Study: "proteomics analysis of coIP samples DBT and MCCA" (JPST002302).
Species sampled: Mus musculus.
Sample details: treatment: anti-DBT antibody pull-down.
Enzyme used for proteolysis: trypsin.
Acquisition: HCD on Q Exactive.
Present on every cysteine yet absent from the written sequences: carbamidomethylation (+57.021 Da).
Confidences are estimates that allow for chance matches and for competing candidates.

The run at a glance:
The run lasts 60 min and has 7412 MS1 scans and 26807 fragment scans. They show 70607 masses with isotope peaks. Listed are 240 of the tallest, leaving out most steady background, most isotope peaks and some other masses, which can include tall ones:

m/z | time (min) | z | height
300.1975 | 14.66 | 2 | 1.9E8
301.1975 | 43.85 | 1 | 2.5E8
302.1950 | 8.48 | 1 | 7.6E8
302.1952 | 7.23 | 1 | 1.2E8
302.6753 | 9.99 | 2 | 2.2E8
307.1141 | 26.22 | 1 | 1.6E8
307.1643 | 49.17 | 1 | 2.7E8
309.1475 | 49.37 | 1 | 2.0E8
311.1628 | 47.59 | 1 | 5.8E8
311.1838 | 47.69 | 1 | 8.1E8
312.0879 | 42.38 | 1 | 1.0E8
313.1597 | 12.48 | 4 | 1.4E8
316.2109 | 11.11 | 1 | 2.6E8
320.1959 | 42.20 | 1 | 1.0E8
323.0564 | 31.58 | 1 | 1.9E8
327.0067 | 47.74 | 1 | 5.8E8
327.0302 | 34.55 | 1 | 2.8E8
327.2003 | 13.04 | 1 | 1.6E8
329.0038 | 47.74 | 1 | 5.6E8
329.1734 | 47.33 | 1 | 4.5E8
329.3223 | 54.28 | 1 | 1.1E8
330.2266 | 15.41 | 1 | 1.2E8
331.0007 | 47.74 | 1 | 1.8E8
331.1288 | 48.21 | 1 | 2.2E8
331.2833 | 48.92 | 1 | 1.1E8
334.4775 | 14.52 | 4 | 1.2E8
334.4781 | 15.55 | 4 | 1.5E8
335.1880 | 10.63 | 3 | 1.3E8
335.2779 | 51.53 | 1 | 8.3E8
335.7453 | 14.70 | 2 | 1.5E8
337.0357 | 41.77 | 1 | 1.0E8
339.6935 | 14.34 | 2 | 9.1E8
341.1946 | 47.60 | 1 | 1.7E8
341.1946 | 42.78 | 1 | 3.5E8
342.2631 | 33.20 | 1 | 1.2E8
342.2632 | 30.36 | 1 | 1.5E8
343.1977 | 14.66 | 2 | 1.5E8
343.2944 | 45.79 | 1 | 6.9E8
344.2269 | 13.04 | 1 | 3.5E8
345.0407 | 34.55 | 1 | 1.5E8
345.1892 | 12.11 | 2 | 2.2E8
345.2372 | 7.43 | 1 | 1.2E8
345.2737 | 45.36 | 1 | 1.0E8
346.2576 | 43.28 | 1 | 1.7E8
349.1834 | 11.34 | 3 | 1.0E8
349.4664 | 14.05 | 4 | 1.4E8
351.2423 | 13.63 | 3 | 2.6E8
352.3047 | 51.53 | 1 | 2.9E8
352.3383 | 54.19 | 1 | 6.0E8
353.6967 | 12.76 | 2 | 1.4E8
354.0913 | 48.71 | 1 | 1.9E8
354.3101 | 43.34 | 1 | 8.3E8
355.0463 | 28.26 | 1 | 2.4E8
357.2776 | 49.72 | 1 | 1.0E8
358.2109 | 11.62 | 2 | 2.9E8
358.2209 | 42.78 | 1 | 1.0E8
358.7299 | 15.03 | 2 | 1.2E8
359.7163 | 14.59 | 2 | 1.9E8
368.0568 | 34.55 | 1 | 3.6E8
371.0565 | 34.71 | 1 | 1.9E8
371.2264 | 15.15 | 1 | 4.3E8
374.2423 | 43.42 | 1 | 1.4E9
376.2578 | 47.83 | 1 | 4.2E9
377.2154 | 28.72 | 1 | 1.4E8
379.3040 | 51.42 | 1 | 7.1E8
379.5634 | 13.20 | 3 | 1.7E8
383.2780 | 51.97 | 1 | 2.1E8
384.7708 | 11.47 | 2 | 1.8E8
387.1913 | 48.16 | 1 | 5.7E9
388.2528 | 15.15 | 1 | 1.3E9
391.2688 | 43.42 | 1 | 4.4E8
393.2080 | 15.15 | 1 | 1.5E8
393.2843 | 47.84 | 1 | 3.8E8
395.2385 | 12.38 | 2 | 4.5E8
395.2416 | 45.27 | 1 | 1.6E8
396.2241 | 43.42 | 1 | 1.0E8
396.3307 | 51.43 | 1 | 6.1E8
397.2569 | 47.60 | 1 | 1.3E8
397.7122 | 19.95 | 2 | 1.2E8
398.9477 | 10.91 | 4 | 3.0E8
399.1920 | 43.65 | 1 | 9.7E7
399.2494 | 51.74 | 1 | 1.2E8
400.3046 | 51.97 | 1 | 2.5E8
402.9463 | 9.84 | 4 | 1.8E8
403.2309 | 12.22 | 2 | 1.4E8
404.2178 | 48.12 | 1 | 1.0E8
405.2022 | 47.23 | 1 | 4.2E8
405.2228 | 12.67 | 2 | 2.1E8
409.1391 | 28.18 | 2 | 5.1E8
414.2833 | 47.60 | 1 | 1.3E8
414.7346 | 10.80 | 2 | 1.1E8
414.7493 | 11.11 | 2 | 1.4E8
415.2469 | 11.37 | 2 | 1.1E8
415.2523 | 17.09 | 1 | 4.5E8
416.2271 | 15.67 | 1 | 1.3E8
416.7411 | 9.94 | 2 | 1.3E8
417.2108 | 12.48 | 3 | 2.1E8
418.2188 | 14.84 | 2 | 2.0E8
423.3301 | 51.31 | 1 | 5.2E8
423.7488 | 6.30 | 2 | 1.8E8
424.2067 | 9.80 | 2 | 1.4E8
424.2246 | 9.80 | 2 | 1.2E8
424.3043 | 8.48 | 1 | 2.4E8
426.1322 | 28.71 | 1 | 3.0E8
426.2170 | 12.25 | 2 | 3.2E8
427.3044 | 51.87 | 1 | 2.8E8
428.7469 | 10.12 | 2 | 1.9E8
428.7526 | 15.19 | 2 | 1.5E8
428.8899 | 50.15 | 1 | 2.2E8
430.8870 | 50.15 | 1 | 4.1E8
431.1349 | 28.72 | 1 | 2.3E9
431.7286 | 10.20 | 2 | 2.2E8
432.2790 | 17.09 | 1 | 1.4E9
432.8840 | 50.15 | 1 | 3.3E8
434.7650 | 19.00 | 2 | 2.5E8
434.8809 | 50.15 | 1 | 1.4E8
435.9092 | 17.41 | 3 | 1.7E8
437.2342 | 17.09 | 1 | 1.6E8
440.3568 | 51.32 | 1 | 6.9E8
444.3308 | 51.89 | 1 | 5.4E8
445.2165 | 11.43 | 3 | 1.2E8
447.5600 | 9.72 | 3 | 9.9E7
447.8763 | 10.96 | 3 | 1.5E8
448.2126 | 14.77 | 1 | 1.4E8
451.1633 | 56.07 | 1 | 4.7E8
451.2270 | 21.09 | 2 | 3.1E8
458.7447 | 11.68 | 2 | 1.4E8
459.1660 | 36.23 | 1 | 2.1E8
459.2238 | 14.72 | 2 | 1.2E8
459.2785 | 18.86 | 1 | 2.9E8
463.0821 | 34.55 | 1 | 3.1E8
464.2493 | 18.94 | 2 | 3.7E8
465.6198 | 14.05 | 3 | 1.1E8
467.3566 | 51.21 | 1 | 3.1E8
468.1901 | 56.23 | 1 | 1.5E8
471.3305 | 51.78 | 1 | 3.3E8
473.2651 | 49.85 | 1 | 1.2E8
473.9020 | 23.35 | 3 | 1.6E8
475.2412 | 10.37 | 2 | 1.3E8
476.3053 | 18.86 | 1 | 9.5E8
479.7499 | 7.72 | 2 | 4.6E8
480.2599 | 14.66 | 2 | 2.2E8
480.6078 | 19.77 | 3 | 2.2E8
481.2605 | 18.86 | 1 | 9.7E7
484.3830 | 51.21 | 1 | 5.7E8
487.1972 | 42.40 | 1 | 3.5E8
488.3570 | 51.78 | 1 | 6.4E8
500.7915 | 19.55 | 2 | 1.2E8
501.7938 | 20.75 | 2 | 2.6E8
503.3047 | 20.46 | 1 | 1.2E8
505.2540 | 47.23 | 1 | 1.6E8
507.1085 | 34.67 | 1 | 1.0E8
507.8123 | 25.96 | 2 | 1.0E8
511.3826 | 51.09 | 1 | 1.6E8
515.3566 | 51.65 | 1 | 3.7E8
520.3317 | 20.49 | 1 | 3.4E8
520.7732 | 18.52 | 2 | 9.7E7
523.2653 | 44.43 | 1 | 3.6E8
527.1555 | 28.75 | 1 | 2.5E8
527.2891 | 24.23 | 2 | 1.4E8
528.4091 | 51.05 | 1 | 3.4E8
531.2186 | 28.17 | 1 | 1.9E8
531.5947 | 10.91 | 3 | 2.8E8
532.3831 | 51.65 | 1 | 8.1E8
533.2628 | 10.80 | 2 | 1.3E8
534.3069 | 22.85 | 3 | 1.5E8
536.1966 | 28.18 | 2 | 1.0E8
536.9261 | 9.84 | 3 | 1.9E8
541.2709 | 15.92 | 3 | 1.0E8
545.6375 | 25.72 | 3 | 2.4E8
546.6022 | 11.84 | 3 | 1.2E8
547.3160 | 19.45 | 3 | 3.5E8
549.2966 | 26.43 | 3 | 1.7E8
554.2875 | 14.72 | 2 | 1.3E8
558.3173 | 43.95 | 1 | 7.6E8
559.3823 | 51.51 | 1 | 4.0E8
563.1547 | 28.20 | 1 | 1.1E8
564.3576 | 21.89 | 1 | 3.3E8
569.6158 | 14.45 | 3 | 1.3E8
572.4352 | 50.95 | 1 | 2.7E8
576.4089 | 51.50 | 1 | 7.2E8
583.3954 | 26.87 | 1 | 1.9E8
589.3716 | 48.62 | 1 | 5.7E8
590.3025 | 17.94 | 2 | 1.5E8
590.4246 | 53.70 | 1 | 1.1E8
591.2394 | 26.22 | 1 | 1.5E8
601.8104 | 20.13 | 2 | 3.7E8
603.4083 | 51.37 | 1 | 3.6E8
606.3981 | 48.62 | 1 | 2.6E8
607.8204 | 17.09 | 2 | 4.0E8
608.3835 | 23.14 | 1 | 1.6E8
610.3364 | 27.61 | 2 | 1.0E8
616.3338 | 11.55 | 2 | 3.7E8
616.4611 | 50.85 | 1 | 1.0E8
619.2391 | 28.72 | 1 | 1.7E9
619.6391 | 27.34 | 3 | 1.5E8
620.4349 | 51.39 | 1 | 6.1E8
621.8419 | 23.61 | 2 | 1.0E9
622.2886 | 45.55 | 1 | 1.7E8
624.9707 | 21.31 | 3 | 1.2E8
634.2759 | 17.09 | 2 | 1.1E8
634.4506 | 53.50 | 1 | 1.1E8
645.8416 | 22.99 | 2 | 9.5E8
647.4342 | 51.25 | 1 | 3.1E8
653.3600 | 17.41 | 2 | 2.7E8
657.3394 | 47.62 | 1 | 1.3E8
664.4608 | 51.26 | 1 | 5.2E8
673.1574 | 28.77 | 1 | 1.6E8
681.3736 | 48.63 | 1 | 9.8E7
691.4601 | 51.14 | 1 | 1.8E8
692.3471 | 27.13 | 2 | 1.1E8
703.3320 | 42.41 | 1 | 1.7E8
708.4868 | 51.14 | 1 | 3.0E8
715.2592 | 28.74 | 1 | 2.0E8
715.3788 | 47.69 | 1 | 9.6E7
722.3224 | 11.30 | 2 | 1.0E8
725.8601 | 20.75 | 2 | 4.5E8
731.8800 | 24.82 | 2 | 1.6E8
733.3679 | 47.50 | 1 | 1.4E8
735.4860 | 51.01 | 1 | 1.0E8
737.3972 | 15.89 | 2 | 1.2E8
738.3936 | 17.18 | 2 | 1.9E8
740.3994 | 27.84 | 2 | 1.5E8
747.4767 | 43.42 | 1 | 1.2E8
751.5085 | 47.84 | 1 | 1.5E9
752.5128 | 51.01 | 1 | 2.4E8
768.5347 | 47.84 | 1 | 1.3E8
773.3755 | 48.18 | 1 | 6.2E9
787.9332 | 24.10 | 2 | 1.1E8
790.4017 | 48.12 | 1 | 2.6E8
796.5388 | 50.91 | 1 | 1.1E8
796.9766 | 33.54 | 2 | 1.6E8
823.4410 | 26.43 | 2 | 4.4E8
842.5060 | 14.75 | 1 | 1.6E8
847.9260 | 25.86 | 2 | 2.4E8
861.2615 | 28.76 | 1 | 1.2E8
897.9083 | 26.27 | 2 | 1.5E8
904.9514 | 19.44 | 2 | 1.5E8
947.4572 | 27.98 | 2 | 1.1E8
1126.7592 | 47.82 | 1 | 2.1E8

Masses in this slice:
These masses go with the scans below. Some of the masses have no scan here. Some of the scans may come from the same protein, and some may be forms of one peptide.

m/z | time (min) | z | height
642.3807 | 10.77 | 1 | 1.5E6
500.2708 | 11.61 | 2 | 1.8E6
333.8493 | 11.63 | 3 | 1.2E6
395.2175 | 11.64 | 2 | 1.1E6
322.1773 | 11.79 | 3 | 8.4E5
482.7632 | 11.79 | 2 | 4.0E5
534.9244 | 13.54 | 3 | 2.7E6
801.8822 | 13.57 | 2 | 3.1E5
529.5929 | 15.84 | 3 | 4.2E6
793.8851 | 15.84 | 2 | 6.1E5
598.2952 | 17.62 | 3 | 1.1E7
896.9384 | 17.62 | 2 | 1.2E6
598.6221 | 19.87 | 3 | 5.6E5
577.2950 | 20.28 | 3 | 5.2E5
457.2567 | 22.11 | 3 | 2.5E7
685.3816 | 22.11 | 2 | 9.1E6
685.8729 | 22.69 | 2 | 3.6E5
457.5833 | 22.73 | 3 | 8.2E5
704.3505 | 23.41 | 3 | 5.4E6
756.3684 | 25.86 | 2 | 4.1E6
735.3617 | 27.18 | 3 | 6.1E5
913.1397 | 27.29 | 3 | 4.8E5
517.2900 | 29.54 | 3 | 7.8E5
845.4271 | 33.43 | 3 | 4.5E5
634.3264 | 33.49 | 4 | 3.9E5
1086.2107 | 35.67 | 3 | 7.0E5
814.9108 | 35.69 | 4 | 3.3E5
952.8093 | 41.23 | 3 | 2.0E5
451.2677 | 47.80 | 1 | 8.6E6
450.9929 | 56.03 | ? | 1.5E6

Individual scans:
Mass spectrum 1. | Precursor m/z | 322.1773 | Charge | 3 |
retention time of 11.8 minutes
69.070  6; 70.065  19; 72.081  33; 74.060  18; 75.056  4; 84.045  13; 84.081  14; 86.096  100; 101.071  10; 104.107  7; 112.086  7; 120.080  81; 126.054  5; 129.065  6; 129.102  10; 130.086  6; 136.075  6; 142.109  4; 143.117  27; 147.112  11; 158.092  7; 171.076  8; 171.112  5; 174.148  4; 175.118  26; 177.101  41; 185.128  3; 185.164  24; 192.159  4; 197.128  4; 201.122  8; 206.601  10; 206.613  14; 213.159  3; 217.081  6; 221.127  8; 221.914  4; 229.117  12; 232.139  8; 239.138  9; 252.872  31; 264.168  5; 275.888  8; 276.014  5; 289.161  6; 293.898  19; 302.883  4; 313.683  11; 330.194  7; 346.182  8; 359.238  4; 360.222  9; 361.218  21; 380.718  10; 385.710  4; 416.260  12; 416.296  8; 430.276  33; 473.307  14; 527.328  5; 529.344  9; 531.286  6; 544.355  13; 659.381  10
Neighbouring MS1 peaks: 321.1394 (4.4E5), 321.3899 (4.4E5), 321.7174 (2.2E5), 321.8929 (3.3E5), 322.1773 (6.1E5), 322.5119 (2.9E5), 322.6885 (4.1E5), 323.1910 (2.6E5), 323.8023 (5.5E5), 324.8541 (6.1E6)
Annotation:
- 147.112: y1
- 74.060: y1++
- 416.296: y3
- 544.355: y4
- 659.381: y5
- 330.194: y5++
- 380.718: y6++
- 129.102: y1-H2O
- 130.086: y1-NH3
- 527.328: y4-NH3
- 264.168: y4-NH3++
- 177.101: a2
- 84.045: Q-NH3 immonium
- 84.081: K-NH3 immonium
- 86.096: L/I immonium
- 101.071: Q immonium
- 112.086: R-NH3 immonium
- 120.080: F immonium
Proposed peptide: GFTDQLRK (0.99)

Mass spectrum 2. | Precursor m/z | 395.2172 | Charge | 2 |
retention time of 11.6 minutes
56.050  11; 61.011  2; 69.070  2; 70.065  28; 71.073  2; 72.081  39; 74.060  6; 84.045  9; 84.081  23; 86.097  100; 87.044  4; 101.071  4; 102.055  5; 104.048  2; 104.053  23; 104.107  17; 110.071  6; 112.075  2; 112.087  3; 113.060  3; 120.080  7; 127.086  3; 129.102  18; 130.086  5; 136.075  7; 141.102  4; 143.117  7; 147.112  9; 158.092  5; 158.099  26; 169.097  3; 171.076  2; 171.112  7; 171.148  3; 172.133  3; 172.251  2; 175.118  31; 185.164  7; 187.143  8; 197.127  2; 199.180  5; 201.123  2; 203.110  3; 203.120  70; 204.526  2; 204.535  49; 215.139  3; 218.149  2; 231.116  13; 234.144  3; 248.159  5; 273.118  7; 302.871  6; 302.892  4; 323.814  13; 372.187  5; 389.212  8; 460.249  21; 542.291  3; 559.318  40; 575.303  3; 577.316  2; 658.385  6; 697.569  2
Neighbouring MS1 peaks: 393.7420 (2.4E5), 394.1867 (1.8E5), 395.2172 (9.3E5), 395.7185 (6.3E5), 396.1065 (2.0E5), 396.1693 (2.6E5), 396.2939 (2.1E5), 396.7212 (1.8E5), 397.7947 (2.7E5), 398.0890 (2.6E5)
Annotation:
- 175.118: y1
- 389.212: y3
- 460.249: y4
- 559.318: y5
- 658.385: y6
- 231.116: b2
- 158.092: y1-NH3
- 273.118: y2-NH3
- 372.187: y3-NH3
- 542.291: y5-NH3
- 203.120: a2
- 72.081: V immonium
- 104.053: M immonium
- 112.087: R-NH3 immonium
Proposed peptide: MVVAVDR (0.99)

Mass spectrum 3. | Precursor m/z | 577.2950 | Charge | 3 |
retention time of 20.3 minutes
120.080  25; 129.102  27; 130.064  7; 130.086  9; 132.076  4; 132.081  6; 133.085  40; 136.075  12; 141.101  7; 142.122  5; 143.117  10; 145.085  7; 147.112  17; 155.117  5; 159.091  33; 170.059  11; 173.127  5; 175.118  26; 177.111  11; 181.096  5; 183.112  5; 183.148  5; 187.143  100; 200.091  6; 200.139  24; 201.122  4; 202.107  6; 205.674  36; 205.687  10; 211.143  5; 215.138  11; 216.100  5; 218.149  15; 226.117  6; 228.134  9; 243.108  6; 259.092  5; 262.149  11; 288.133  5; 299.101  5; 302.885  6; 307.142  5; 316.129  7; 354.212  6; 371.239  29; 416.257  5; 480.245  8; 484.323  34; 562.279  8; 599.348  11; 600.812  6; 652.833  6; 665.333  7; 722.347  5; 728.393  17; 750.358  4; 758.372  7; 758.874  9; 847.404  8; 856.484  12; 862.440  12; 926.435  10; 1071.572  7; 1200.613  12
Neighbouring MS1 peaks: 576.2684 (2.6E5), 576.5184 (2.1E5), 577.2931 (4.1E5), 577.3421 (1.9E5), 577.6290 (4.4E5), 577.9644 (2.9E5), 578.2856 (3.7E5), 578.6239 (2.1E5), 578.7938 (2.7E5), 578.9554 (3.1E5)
Annotation:
- 175.118: y1
- 371.239: y3
- 484.323: y4
- 599.348: y5
- 728.393: y6
- 856.484: y7
- 1071.572: y9
- 1200.613: y10
- 600.812: y10++
- 665.333: y11++
- 758.372: y12++
- 215.138: b2
- 354.212: y3-NH3
- 187.143: a2
- 183.148: internal IP-CO
- 211.143: internal IP
- 259.092: internal EE
- 288.133: internal WE-CO
- 316.129: internal WE
- 159.091: W immonium
- 758.874: y12++ isotope
Proposed peptide: TLWEESQKEDIPVR (0.99)

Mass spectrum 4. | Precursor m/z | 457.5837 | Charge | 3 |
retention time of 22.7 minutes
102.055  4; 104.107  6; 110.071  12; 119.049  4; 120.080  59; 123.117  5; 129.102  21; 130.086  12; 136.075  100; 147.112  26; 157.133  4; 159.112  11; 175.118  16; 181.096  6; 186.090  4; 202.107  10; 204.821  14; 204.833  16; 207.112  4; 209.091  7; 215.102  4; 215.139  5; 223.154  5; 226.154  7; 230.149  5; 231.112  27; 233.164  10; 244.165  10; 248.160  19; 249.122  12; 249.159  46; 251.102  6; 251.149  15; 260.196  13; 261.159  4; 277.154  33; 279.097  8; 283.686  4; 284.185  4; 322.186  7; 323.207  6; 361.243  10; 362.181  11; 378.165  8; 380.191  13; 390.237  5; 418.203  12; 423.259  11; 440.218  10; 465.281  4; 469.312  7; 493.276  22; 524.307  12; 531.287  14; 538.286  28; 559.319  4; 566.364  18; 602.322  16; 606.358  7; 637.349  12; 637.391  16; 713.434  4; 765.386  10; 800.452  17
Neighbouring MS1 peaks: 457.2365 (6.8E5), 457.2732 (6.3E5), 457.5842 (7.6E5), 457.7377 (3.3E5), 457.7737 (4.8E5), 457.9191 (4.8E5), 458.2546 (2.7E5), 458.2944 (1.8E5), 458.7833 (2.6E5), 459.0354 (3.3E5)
Annotation:
- 175.118: y1
- 418.203: y3
- 531.287: y4
- 602.322: y5
- 765.386: y6
- 251.149: b2
- 380.191: b3
- 493.276: b4
- 606.358: b5
- 362.181: b3-H2O
- 223.154: a2
- 465.281: a4
- 390.237: internal IIY
- 102.055: E immonium
- 110.071: H immonium
- 136.075: Y immonium
Proposed peptide: HLEIIYAINQ[+0.9840]R (0.85); HLEIIYAIN[+0.9840]QR (0.15)
Localization is not certain.

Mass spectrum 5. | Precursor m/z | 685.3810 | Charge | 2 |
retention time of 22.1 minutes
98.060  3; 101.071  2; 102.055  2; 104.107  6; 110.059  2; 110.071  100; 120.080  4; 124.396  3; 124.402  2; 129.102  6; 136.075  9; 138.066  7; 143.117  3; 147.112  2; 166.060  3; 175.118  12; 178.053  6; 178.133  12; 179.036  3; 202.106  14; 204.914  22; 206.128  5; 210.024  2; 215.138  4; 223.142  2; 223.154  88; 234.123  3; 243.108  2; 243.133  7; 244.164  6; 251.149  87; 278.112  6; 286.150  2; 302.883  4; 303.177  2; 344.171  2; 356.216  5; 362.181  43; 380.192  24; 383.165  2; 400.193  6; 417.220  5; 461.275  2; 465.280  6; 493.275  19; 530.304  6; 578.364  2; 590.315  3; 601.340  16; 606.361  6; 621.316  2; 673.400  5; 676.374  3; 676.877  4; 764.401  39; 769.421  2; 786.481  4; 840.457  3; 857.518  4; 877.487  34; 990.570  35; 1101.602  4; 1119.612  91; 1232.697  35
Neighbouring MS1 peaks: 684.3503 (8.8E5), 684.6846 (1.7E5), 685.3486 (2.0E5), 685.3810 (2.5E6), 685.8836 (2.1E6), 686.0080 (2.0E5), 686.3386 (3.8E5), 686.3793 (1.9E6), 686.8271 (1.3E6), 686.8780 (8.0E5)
Compared with scan 4, this peptide measures about 0.98 Da lighter. Recurring here: that scan's b2, b3, b4, b5 and y1. Shifted by that mass: scan 4's y3 to 417.220, y4 to 530.304, y5 to 601.340, y6 to 764.401.
Annotation:
- 175.118: y1
- 303.177: y2
- 417.220: y3
- 530.304: y4
- 601.340: y5
- 764.401: y6
- 877.487: y7
- 990.570: y8
- 1119.612: y9
- 1232.697: y10
- 251.149: b2
- 380.192: b3
- 493.275: b4
- 606.361: b5
- 769.421: b6
- 840.457: b7
- 286.150: y2-NH3
- 400.193: y3-NH3
- 1101.602: y9-H2O
- 362.181: b3-H2O
- 223.154: a2
- 465.280: a4
- 578.364: a5
- 676.374: p-H2O++
- 215.138: internal LE-CO
- 243.108: internal NQ
- 243.133: internal LE
- 356.216: internal LEI
- 461.275: internal IIYA
- 101.071: Q immonium
- 102.055: E immonium
- 110.071: H immonium
- 136.075: Y immonium
- 676.877: p-H2O++ isotope
Proposed peptide: HLEIIYAINQR (0.99)

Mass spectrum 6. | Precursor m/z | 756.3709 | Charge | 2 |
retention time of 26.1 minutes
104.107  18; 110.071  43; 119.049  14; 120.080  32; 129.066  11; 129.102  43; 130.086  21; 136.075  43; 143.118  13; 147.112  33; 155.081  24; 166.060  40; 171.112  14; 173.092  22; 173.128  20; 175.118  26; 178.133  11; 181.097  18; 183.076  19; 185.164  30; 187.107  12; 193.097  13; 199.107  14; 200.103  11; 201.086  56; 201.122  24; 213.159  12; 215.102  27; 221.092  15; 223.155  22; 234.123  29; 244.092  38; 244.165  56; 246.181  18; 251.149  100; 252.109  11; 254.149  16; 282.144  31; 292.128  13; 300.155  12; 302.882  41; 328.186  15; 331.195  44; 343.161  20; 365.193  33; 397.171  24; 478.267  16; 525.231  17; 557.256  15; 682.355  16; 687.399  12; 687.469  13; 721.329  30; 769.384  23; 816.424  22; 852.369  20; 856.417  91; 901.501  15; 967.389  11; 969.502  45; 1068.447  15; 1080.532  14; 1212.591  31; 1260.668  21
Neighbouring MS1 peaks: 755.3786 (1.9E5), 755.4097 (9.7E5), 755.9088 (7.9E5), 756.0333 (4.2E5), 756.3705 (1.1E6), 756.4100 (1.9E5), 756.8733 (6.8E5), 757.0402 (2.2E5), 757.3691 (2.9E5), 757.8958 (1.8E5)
Annotation:
- 147.112: y1
- 244.165: y2
- 331.195: y3
- 478.267: y4
- 682.355: y6
- 769.384: y7
- 856.417: y8
- 969.502: y9
- 1212.591: y11
- 201.086: b2
- 300.155: b3
- 129.102: y1-H2O
- 130.086: y1-NH3
- 1080.532: y10-NH3
- 183.076: b2-H2O
- 282.144: b3-H2O
- 397.171: b4-H2O
- 525.231: b5-H2O
- 173.092: a2
- 292.128: internal SGF
- 343.161: internal VDQ
- 120.080: F immonium
Proposed peptide: Q[+0.9840]AVDQISSGFFSPK (0.99)

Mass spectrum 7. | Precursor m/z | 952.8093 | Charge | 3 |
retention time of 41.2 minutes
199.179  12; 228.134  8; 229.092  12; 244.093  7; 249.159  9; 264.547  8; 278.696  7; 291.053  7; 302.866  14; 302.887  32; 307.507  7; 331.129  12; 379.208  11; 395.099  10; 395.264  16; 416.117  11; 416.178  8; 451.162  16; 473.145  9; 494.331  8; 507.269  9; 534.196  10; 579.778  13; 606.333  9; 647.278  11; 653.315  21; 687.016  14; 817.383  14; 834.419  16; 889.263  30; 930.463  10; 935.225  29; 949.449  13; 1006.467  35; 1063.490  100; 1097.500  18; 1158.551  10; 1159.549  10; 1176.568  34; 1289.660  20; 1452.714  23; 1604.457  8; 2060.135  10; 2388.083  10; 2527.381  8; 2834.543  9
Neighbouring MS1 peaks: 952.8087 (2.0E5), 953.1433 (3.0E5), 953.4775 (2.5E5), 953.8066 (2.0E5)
Annotation:
- 379.208: y3
- 507.269: y4
- 606.333: y5
- 834.419: y7
- 949.449: y8
- 1006.467: y9
- 1063.490: y10
- 1176.568: y11
- 1289.660: y12
- 1452.714: y13
- 534.196: b5
- 647.278: b6
- 817.383: b8
- 930.463: b9
- 1158.551: b11
- 1159.549: y11-NH3
- 579.778: y11-H2O++
- 228.134: internal LN
- 229.092: internal NN
Proposed peptide: M[+15.9949]SNQGIAVLNNFVYLIGGDNNVQGFR (0.99)

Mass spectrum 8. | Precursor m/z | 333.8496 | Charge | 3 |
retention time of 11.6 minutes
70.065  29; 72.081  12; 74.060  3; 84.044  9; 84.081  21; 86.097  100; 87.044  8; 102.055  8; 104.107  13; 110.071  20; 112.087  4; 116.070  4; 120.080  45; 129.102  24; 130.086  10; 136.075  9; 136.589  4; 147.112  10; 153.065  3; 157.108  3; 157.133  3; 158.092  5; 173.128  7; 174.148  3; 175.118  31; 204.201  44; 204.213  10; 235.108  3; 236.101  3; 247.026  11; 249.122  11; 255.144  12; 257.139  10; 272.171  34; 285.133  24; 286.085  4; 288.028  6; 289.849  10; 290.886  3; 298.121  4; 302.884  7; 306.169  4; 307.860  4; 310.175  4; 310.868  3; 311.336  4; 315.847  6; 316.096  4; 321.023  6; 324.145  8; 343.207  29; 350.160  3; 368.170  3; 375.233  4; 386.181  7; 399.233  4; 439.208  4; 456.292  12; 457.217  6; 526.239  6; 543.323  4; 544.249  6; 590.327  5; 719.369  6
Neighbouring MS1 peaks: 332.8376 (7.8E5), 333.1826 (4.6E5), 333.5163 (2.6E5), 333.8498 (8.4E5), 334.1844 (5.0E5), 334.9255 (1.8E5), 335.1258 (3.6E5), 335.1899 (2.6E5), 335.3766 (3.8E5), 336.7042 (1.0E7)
Annotation:
- 175.118: y1
- 272.171: y2
- 136.589: y2++
- 343.207: y3
- 456.292: y4
- 543.323: y5
- 285.133: b2
- 386.181: b3
- 457.217: b4
- 544.249: b5
- 157.108: y1-H2O
- 158.092: y1-NH3
- 255.144: y2-NH3
- 368.170: b3-H2O
- 439.208: b4-H2O
- 526.239: b5-H2O
- 257.139: a2
- 249.122: internal FT
- 70.065: P immonium
- 74.060: T immonium
- 86.097: L/I immonium
- 110.071: H immonium
- 112.087: R-NH3 immonium
- 120.080: F immonium
Proposed peptide: HFTASLAPR (0.99)

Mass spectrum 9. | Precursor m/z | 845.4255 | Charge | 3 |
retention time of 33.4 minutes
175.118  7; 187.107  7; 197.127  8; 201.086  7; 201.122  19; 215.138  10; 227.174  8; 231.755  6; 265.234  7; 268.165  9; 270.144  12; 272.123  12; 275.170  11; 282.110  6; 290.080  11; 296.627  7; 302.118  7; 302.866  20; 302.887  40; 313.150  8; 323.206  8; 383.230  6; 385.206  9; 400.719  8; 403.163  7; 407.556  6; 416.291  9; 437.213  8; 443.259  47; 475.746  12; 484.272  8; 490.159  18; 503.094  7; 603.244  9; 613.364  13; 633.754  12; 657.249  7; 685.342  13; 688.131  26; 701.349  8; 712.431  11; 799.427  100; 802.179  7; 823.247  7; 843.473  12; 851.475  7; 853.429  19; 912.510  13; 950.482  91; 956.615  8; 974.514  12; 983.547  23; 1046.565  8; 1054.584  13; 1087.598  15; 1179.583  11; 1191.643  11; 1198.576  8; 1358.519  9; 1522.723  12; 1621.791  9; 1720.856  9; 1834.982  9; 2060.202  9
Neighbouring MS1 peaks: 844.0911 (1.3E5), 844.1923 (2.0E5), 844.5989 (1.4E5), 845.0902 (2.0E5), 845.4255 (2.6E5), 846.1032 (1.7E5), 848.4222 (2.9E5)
Annotation:
- 175.118: y1
- 685.342: y5
- 853.429: y7
- 950.482: y8
- 475.746: y8++
- 1179.583: y11
- 1522.723: y14
- 1621.791: y15
- 1720.856: y16
- 201.122: b2
- 701.349: b8
- 270.144: b3-H2O
- 272.123: internal AAE
- 385.206: internal EAAI
Proposed peptide: LSSAAEAAIVVLDDSAAPPAPFEHR (0.90)

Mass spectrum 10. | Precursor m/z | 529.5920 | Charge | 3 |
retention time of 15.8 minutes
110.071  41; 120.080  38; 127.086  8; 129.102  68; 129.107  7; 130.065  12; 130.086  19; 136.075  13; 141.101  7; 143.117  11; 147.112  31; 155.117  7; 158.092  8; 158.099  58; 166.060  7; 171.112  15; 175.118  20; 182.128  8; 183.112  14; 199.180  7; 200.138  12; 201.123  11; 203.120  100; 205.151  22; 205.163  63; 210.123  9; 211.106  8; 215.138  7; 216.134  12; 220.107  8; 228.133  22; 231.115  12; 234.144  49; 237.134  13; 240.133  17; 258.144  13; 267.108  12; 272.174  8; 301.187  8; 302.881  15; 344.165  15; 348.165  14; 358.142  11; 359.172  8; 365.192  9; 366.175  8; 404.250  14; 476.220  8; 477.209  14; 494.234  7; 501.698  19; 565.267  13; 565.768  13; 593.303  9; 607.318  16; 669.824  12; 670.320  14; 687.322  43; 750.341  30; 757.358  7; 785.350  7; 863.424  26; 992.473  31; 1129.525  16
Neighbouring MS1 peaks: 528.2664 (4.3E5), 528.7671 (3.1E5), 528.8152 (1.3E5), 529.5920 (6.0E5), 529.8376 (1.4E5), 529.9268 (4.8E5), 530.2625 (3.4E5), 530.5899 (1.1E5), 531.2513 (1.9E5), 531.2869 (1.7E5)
Annotation:
- 147.112: y1
- 234.144: y2
- 404.250: y4
- 750.341: y7
- 863.424: y8
- 992.473: y9
- 1129.525: y10
- 565.267: y10++
- 231.115: b2
- 359.172: b3
- 129.102: y1-H2O
- 130.086: y1-NH3
- 216.134: y2-H2O
- 258.144: y5-H2O++
- 669.824: y12-H2O++
- 670.320: y12-NH3++
- 203.120: a2
- 348.165: internal VHE-H2O
- 365.192: internal QVH
- 366.175: internal VHE
- 494.234: internal QVHE
- 110.071: H immonium
- 565.768: y10++ isotope
Proposed peptide: MVQVHELGCEGISK (0.99)

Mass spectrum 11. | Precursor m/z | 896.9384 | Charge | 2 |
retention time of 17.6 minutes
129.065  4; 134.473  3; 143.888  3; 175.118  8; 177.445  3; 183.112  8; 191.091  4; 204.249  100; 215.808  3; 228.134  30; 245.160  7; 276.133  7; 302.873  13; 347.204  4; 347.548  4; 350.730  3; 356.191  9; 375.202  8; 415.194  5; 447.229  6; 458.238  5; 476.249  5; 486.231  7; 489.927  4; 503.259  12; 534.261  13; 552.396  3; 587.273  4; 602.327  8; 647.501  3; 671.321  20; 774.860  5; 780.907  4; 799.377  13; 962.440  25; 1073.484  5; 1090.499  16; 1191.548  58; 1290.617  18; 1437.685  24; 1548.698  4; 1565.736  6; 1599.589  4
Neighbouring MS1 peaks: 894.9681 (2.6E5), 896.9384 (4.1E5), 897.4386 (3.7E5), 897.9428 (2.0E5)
Annotation:
- 175.118: y1
- 447.229: y4
- 534.261: y5
- 671.321: y6
- 799.377: y7
- 962.440: y8
- 1090.499: y9
- 1191.548: y10
- 1290.617: y11
- 1437.685: y12
- 1565.736: y13
- 129.065: b2
- 228.134: b3
- 356.191: b4
- 503.259: b5
- 602.327: b6
- 587.273: y10-H2O++
- 774.860: y13-NH3++
- 486.231: b5-NH3
- 276.133: internal QF
- 375.202: internal VQF
- 476.249: internal QFVT
Proposed peptide: GAVQFVTQYQHSSGQR (0.99)

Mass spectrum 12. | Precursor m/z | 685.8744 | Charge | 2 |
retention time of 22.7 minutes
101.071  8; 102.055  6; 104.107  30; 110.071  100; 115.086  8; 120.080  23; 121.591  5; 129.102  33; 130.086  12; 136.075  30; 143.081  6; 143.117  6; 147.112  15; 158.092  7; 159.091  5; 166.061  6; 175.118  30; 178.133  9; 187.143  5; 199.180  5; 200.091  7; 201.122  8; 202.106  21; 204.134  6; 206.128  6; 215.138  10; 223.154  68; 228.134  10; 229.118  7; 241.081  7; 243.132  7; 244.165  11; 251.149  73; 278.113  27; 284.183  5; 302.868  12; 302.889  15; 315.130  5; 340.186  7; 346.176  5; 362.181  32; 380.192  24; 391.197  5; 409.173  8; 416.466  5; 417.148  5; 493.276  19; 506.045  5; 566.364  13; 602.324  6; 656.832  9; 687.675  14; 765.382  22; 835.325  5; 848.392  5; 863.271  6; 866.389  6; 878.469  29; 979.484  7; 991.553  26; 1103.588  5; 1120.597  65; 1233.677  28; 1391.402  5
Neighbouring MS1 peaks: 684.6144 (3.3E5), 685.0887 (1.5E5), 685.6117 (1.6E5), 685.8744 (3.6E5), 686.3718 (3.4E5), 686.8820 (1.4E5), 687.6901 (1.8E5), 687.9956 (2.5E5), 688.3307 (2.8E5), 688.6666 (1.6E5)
Same neutral mass as scan 4, in a different charge state and at about the same time. Recurring here: scan 4's b2, b3, b4, y1, y5 and y6.
Annotation:
- 175.118: y1
- 602.324: y5
- 765.382: y6
- 878.469: y7
- 991.553: y8
- 1120.597: y9
- 1233.677: y10
- 251.149: b2
- 380.192: b3
- 493.276: b4
- 158.092: y1-NH3
- 362.181: b3-H2O
- 223.154: a2
- 215.138: internal LE-CO
- 228.134: internal IN
- 243.132: internal LE
- 102.055: E immonium
- 110.071: H immonium
- 136.075: Y immonium
Proposed peptide: HLEIIYAINQ[+0.9840]R (0.95)

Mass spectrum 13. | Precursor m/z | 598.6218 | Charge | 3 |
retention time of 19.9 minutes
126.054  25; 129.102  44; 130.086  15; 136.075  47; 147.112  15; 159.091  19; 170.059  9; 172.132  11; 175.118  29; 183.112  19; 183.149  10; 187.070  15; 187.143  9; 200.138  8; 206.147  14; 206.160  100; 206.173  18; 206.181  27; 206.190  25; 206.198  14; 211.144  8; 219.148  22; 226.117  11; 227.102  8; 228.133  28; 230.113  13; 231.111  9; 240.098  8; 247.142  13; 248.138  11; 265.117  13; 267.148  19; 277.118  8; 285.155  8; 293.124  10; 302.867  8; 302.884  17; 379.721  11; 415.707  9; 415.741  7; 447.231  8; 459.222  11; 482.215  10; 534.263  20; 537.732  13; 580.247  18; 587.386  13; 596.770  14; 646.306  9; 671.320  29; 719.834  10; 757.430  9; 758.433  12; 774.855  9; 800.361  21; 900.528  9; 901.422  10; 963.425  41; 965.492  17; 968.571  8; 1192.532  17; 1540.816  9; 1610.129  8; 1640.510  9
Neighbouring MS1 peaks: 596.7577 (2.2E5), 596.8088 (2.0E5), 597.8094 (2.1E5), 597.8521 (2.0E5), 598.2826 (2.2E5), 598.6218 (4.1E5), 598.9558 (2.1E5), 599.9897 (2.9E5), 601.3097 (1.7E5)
Relative to scan 11, the neutral mass is about 0.98 Da heavier. The peaks in common include that scan's b3, y1, y4, y5 and y6. Moved by the same mass: scan 11's y7 to 800.361, y8 to 963.425, y10 to 1192.532.
Annotation:
- 175.118: y1
- 447.231: y4
- 534.263: y5
- 671.320: y6
- 800.361: y7
- 963.425: y8
- 482.215: y8++
- 1192.532: y10
- 596.770: y10++
- 646.306: y11++
- 719.834: y12++
- 228.133: b3
- 537.732: y9-NH3++
- 774.855: y13-H2O++
- 200.138: a3
- 136.075: Y immonium
Proposed peptide: GAVQFVTQYQ[+0.9840]HSSGQR (0.99)

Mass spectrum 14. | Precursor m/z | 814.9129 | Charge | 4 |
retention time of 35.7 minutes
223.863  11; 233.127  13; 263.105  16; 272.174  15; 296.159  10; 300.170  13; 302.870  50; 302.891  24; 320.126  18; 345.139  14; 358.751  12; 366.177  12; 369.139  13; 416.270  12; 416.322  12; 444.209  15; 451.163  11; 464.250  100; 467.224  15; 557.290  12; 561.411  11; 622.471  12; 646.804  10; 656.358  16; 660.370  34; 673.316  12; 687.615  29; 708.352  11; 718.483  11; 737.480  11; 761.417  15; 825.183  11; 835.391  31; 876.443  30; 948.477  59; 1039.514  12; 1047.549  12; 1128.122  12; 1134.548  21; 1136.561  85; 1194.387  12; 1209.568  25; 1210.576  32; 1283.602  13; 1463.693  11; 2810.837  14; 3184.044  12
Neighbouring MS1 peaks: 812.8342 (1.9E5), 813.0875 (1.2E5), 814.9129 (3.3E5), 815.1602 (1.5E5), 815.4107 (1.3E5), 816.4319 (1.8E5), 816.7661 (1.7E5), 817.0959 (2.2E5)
Annotation:
- 464.250: y4
- 660.370: y6
- 761.417: y7
- 876.443: y8
- 1039.514: y9
- 1136.561: y10
- 1283.602: y11
- 366.177: b3
- 467.224: b4
- 835.391: b8
- 948.477: b9
- 1134.548: b10
- 272.174: internal LW-CO
- 300.170: internal LW
- 345.139: internal DTQ
- 444.209: internal DTQV
- 673.316: internal PYDTPV
Proposed peptide: VEHTPDGVLWLDTQVVLAM[+15.9949]PYDTPVPGYK (0.90)

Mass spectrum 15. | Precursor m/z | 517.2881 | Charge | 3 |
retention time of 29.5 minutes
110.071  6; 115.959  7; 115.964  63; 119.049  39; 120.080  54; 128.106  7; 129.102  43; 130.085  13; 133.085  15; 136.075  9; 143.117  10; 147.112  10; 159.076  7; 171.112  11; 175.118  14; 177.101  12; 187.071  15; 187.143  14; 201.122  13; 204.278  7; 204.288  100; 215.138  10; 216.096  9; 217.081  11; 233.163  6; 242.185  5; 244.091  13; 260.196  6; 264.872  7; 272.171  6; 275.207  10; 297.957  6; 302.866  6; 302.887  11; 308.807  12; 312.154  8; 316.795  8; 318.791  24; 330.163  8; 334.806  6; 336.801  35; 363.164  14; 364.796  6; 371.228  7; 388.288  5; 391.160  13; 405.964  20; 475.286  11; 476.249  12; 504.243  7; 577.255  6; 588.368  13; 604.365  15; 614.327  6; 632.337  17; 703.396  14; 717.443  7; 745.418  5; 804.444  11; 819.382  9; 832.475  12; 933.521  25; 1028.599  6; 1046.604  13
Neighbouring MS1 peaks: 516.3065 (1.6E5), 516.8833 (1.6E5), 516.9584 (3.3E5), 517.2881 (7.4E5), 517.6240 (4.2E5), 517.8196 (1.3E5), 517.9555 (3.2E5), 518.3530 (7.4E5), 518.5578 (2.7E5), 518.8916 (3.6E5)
Annotation:
- 147.112: y1
- 275.207: y2
- 388.288: y3
- 604.365: y5
- 717.443: y6
- 832.475: y7
- 933.521: y8
- 1046.604: y9
- 171.112: b2
- 504.243: b5
- 129.102: y1-H2O
- 130.085: y1-NH3
- 1028.599: y9-H2O
- 143.117: a2
- 476.249: a5
- 244.091: internal GEG
- 312.154: internal LTD-H2O
- 330.163: internal LTD
- 371.228: internal Q[+0.9840]LK
- 391.160: internal GEGF
- 120.080: F immonium
Proposed peptide: IGEGFLTDLSQ[+0.9840]LKK (0.95)

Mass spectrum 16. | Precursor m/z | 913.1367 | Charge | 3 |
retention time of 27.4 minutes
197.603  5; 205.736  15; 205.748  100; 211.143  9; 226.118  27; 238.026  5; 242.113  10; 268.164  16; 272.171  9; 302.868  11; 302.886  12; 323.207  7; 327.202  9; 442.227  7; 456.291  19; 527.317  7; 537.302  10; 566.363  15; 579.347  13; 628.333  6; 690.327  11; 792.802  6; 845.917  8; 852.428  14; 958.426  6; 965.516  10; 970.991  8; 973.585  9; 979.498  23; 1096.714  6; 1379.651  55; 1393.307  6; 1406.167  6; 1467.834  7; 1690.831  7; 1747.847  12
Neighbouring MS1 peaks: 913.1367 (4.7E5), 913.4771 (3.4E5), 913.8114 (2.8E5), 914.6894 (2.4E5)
Annotation:
- 272.171: y2
- 456.291: y4
- 628.333: y6
- 852.428: y8
- 965.516: y9
- 1379.651: y13
- 690.327: y13++
- 1690.831: y16
- 845.917: y16++
- 1747.847: y17
- 979.498: y19++
- 442.227: b5
- 970.991: y19-NH3++
- 537.302: b6-H2O
- 242.113: internal SGP
- 268.164: internal GPL
- 579.347: internal PLGPLT
Proposed peptide: LSSGPLPQPLGPLTPDSDIHSGDALPR (0.90)

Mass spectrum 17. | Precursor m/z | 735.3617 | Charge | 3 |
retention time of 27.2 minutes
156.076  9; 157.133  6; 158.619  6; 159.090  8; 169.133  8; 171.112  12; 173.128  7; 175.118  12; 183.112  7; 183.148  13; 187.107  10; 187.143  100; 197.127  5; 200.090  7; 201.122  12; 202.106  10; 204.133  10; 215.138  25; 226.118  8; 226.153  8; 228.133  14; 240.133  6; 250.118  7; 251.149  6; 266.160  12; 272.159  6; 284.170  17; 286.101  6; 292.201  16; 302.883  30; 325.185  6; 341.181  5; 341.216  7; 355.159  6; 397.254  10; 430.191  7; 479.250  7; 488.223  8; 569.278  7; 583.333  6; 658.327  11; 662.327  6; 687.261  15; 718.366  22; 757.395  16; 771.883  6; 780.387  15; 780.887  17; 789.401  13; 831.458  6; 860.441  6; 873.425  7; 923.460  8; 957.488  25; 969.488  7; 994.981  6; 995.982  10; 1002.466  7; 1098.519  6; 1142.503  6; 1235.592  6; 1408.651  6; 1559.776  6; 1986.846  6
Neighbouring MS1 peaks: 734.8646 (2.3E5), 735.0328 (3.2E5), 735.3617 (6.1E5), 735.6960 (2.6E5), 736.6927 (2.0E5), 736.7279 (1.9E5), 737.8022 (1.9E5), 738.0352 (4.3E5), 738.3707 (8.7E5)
Annotation:
- 284.170: y2
- 397.254: y3
- 583.333: y4
- 969.488: y7
- 1235.592: y9
- 1559.776: y12
- 780.387: y12++
- 873.425: y14++
- 994.981: y17++
- 215.138: b2
- 272.159: b3
- 266.160: y2-H2O
- 771.883: y12-NH3++
- 197.127: b2-H2O
- 341.181: b4-H2O
- 187.143: a2
- 325.185: internal PIN
- 662.327: internal PINHEA
- 159.090: W immonium
- 780.887: y12++ isotope
Proposed peptide: TLGSVGEPINHEAWEWLHK with an M+1 precursor (0.85); something else (0.15)

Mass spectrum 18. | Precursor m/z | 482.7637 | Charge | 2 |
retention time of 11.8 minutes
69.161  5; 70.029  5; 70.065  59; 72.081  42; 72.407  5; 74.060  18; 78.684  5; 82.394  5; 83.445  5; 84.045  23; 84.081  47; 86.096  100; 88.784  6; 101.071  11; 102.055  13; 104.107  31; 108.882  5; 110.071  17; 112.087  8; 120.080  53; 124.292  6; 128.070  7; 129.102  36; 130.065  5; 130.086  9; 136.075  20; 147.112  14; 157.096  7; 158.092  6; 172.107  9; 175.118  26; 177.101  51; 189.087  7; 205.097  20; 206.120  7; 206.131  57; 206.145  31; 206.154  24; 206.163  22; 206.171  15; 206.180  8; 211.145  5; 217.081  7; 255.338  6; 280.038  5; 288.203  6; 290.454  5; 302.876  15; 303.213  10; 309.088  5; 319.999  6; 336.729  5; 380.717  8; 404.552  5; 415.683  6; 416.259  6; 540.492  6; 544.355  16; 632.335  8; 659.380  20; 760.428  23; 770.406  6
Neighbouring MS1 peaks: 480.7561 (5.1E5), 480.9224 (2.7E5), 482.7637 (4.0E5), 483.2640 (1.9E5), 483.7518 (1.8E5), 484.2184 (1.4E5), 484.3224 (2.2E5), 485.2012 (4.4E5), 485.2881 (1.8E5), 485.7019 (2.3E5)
The same neutral mass as scan 1, at another charge and at about the same time. Shared peaks include that scan's y1, y4, y5 and y6++.
Annotation:
- 147.112: y1
- 303.213: y2
- 544.355: y4
- 659.380: y5
- 760.428: y6
- 380.717: y6++
- 205.097: b2
- 129.102: y1-H2O
- 130.086: y1-NH3
- 177.101: a2
- 74.060: T immonium
- 84.045: Q-NH3 immonium
- 84.081: K-NH3 immonium
- 86.096: L/I immonium
- 101.071: Q immonium
- 112.087: R-NH3 immonium
- 120.080: F immonium
Proposed peptide: GFTDQLRK (0.98)

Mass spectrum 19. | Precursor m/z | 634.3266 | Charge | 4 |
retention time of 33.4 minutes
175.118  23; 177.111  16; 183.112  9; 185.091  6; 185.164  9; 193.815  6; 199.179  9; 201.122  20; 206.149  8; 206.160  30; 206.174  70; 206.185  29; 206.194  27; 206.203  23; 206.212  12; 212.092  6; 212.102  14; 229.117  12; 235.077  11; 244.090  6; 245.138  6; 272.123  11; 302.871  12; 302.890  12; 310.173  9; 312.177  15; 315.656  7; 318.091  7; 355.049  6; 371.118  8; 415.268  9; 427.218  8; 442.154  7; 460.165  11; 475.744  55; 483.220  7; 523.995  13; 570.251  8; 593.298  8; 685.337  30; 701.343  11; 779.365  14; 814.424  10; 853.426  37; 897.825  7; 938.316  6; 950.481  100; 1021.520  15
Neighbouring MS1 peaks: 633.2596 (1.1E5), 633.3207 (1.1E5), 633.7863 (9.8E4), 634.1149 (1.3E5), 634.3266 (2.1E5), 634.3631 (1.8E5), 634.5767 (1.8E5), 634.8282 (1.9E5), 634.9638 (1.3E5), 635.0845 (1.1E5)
Same neutral mass as scan 9, in a different charge state and at about the same time. Recurring here: scan 9's b2, b8, y1, y5, y7, y8 and y8++.
Annotation:
- 175.118: y1
- 312.177: y2
- 685.337: y5
- 229.117: y5+++
- 853.426: y7
- 427.218: y7++
- 950.481: y8
- 475.744: y8++
- 1021.520: y9
- 201.122: b2
- 701.343: b8
- 814.424: b9
- 183.112: b2-H2O
- 272.123: internal AAE
- 318.091: internal DDS
Proposed peptide: LSSAAEAAIVVLDDSAAPPAPFEHR (0.90)

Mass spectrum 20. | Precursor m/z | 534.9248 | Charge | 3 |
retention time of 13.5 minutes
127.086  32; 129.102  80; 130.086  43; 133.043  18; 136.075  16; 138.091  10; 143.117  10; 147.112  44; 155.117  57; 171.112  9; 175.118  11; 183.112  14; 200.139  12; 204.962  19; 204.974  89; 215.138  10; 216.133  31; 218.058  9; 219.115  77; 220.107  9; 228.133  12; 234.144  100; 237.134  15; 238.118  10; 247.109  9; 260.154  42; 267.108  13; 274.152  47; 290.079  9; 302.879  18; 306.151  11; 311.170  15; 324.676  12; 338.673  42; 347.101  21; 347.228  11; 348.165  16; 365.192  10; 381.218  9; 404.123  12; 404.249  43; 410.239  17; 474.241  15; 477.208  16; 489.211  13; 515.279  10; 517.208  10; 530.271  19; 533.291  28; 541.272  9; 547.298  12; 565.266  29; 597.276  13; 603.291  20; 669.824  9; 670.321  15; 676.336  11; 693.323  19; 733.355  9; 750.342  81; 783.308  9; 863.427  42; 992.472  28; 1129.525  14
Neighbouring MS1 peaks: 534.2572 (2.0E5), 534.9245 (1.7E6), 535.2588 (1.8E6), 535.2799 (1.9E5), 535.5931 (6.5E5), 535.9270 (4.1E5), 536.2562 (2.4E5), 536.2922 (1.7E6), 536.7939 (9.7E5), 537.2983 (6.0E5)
Compared with scan 10, the neutral mass is about 16.00 Da heavier. The peaks in common include that scan's y1, y2, y4, y7, y8, y9, y10 and y10++. Moved by the same mass: scan 10's b2 to 247.109.
Annotation:
- 147.112: y1
- 234.144: y2
- 347.228: y3
- 404.249: y4
- 533.291: y5
- 693.323: y6
- 750.342: y7
- 863.427: y8
- 992.472: y9
- 1129.525: y10
- 565.266: y10++
- 247.109: b2
- 474.241: b4
- 306.151: b5++
- 129.102: y1-H2O
- 130.086: y1-NH3
- 216.133: y2-H2O
- 515.279: y5-H2O
- 669.824: y12-H2O++
- 670.321: y12-NH3++
- 183.112: b2-CH4SO
- 311.170: b3-CH4SO
- 410.239: b4-CH4SO
- 547.298: b5-CH4SO
- 676.336: b6-CH4SO
- 219.115: a2
- 143.117: internal LG-CO
- 171.112: internal LG
- 200.139: internal VQ-CO
- 218.058: internal GC
- 228.133: internal VQ
- 237.134: internal VH
- 267.108: internal HE
- 290.079: internal CE
- 347.101: internal GCE
- 365.192: internal QVH
- 404.123: internal GCEG
- 133.043: C(cam) immonium
Proposed peptide: M[+15.9949]VQVHELGCEGISK (0.99)

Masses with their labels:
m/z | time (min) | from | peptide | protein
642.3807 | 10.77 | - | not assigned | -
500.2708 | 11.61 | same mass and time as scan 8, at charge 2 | HFTASLAPR | Klhl22
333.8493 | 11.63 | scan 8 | HFTASLAPR | Klhl22
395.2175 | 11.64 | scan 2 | MVVAVDR | Mylk3
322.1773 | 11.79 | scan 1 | GFTDQLRK | Ago3
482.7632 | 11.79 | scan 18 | GFTDQLRK | Ago3
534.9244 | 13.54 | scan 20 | M[+15.9949]VQVHELGCEGISK | Sec23a
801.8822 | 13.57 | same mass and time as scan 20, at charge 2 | M[+15.9949]VQVHELGCEGISK | Sec23a
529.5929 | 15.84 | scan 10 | MVQVHELGCEGISK | Sec23a
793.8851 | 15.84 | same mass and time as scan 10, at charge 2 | MVQVHELGCEGISK | Sec23a
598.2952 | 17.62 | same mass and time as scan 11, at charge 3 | GAVQFVTQYQHSSGQR | Sec23a
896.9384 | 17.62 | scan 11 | GAVQFVTQYQHSSGQR | Sec23a
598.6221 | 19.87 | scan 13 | GAVQFVTQYQ[+0.9840]HSSGQR | Sec23a
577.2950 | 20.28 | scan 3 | TLWEESQKEDIPVR | Mylk3
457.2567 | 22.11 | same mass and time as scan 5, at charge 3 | HLEIIYAINQR | Pygb
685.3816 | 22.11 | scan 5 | HLEIIYAINQR | Pygb
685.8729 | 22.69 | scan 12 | HLEIIYAINQ[+0.9840]R | Pygb
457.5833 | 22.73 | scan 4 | HLEIIYAINQ[+0.9840]R (site uncertain) | Pygb
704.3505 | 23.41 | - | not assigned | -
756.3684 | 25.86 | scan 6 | Q[+0.9840]AVDQISSGFFSPK | Pygb
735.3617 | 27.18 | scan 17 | TLGSVGEPINHEAWEWLHK with an M+1 precursor | Acss1
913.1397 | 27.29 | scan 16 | LSSGPLPQPLGPLTPDSDIHSGDALPR | Mylk3
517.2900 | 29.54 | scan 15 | IGEGFLTDLSQ[+0.9840]LKK | Pygb
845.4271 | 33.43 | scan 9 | LSSAAEAAIVVLDDSAAPPAPFEHR | Mylk3
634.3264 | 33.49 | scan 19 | LSSAAEAAIVVLDDSAAPPAPFEHR | Mylk3
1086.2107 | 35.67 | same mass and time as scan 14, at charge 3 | VEHTPDGVLWLDTQVVLAM[+15.9949]PYDTPVPGYK | Pygb
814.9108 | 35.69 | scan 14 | VEHTPDGVLWLDTQVVLAM[+15.9949]PYDTPVPGYK | Pygb
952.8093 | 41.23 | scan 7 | M[+15.9949]SNQGIAVLNNFVYLIGGDNNVQGFR | Klhl22
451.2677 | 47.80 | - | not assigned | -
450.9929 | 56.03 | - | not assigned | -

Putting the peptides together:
- Scans 2, 3, 9, 16 and 19: 4 peptides of Myosin light chain kinase 3 (Mylk3, Q3UIZ8). These scans cover residues 120-126, 190-203, 304-330 and 452-476 of its 795 residues.
- Scans 4, 5, 6, 12, 14 and 15: 4 peptides of Glycogen phosphorylase, brain form (Pygb, Q8CI94). These scans cover residues 207-235, 400-410, 508-521 and 741-754 of its 843 residues.
- Scans 7 and 8: 2 peptides of Kelch-like protein 22 (Klhl22, Q99JN2). These scans cover residues 330-364 of its 634 residues.
- Scans 10, 11, 13 and 20: 2 peptides of Protein transport protein Sec23A (Sec23a, Q01405). These scans cover residues 172-185 and 477-492 of its 765 residues.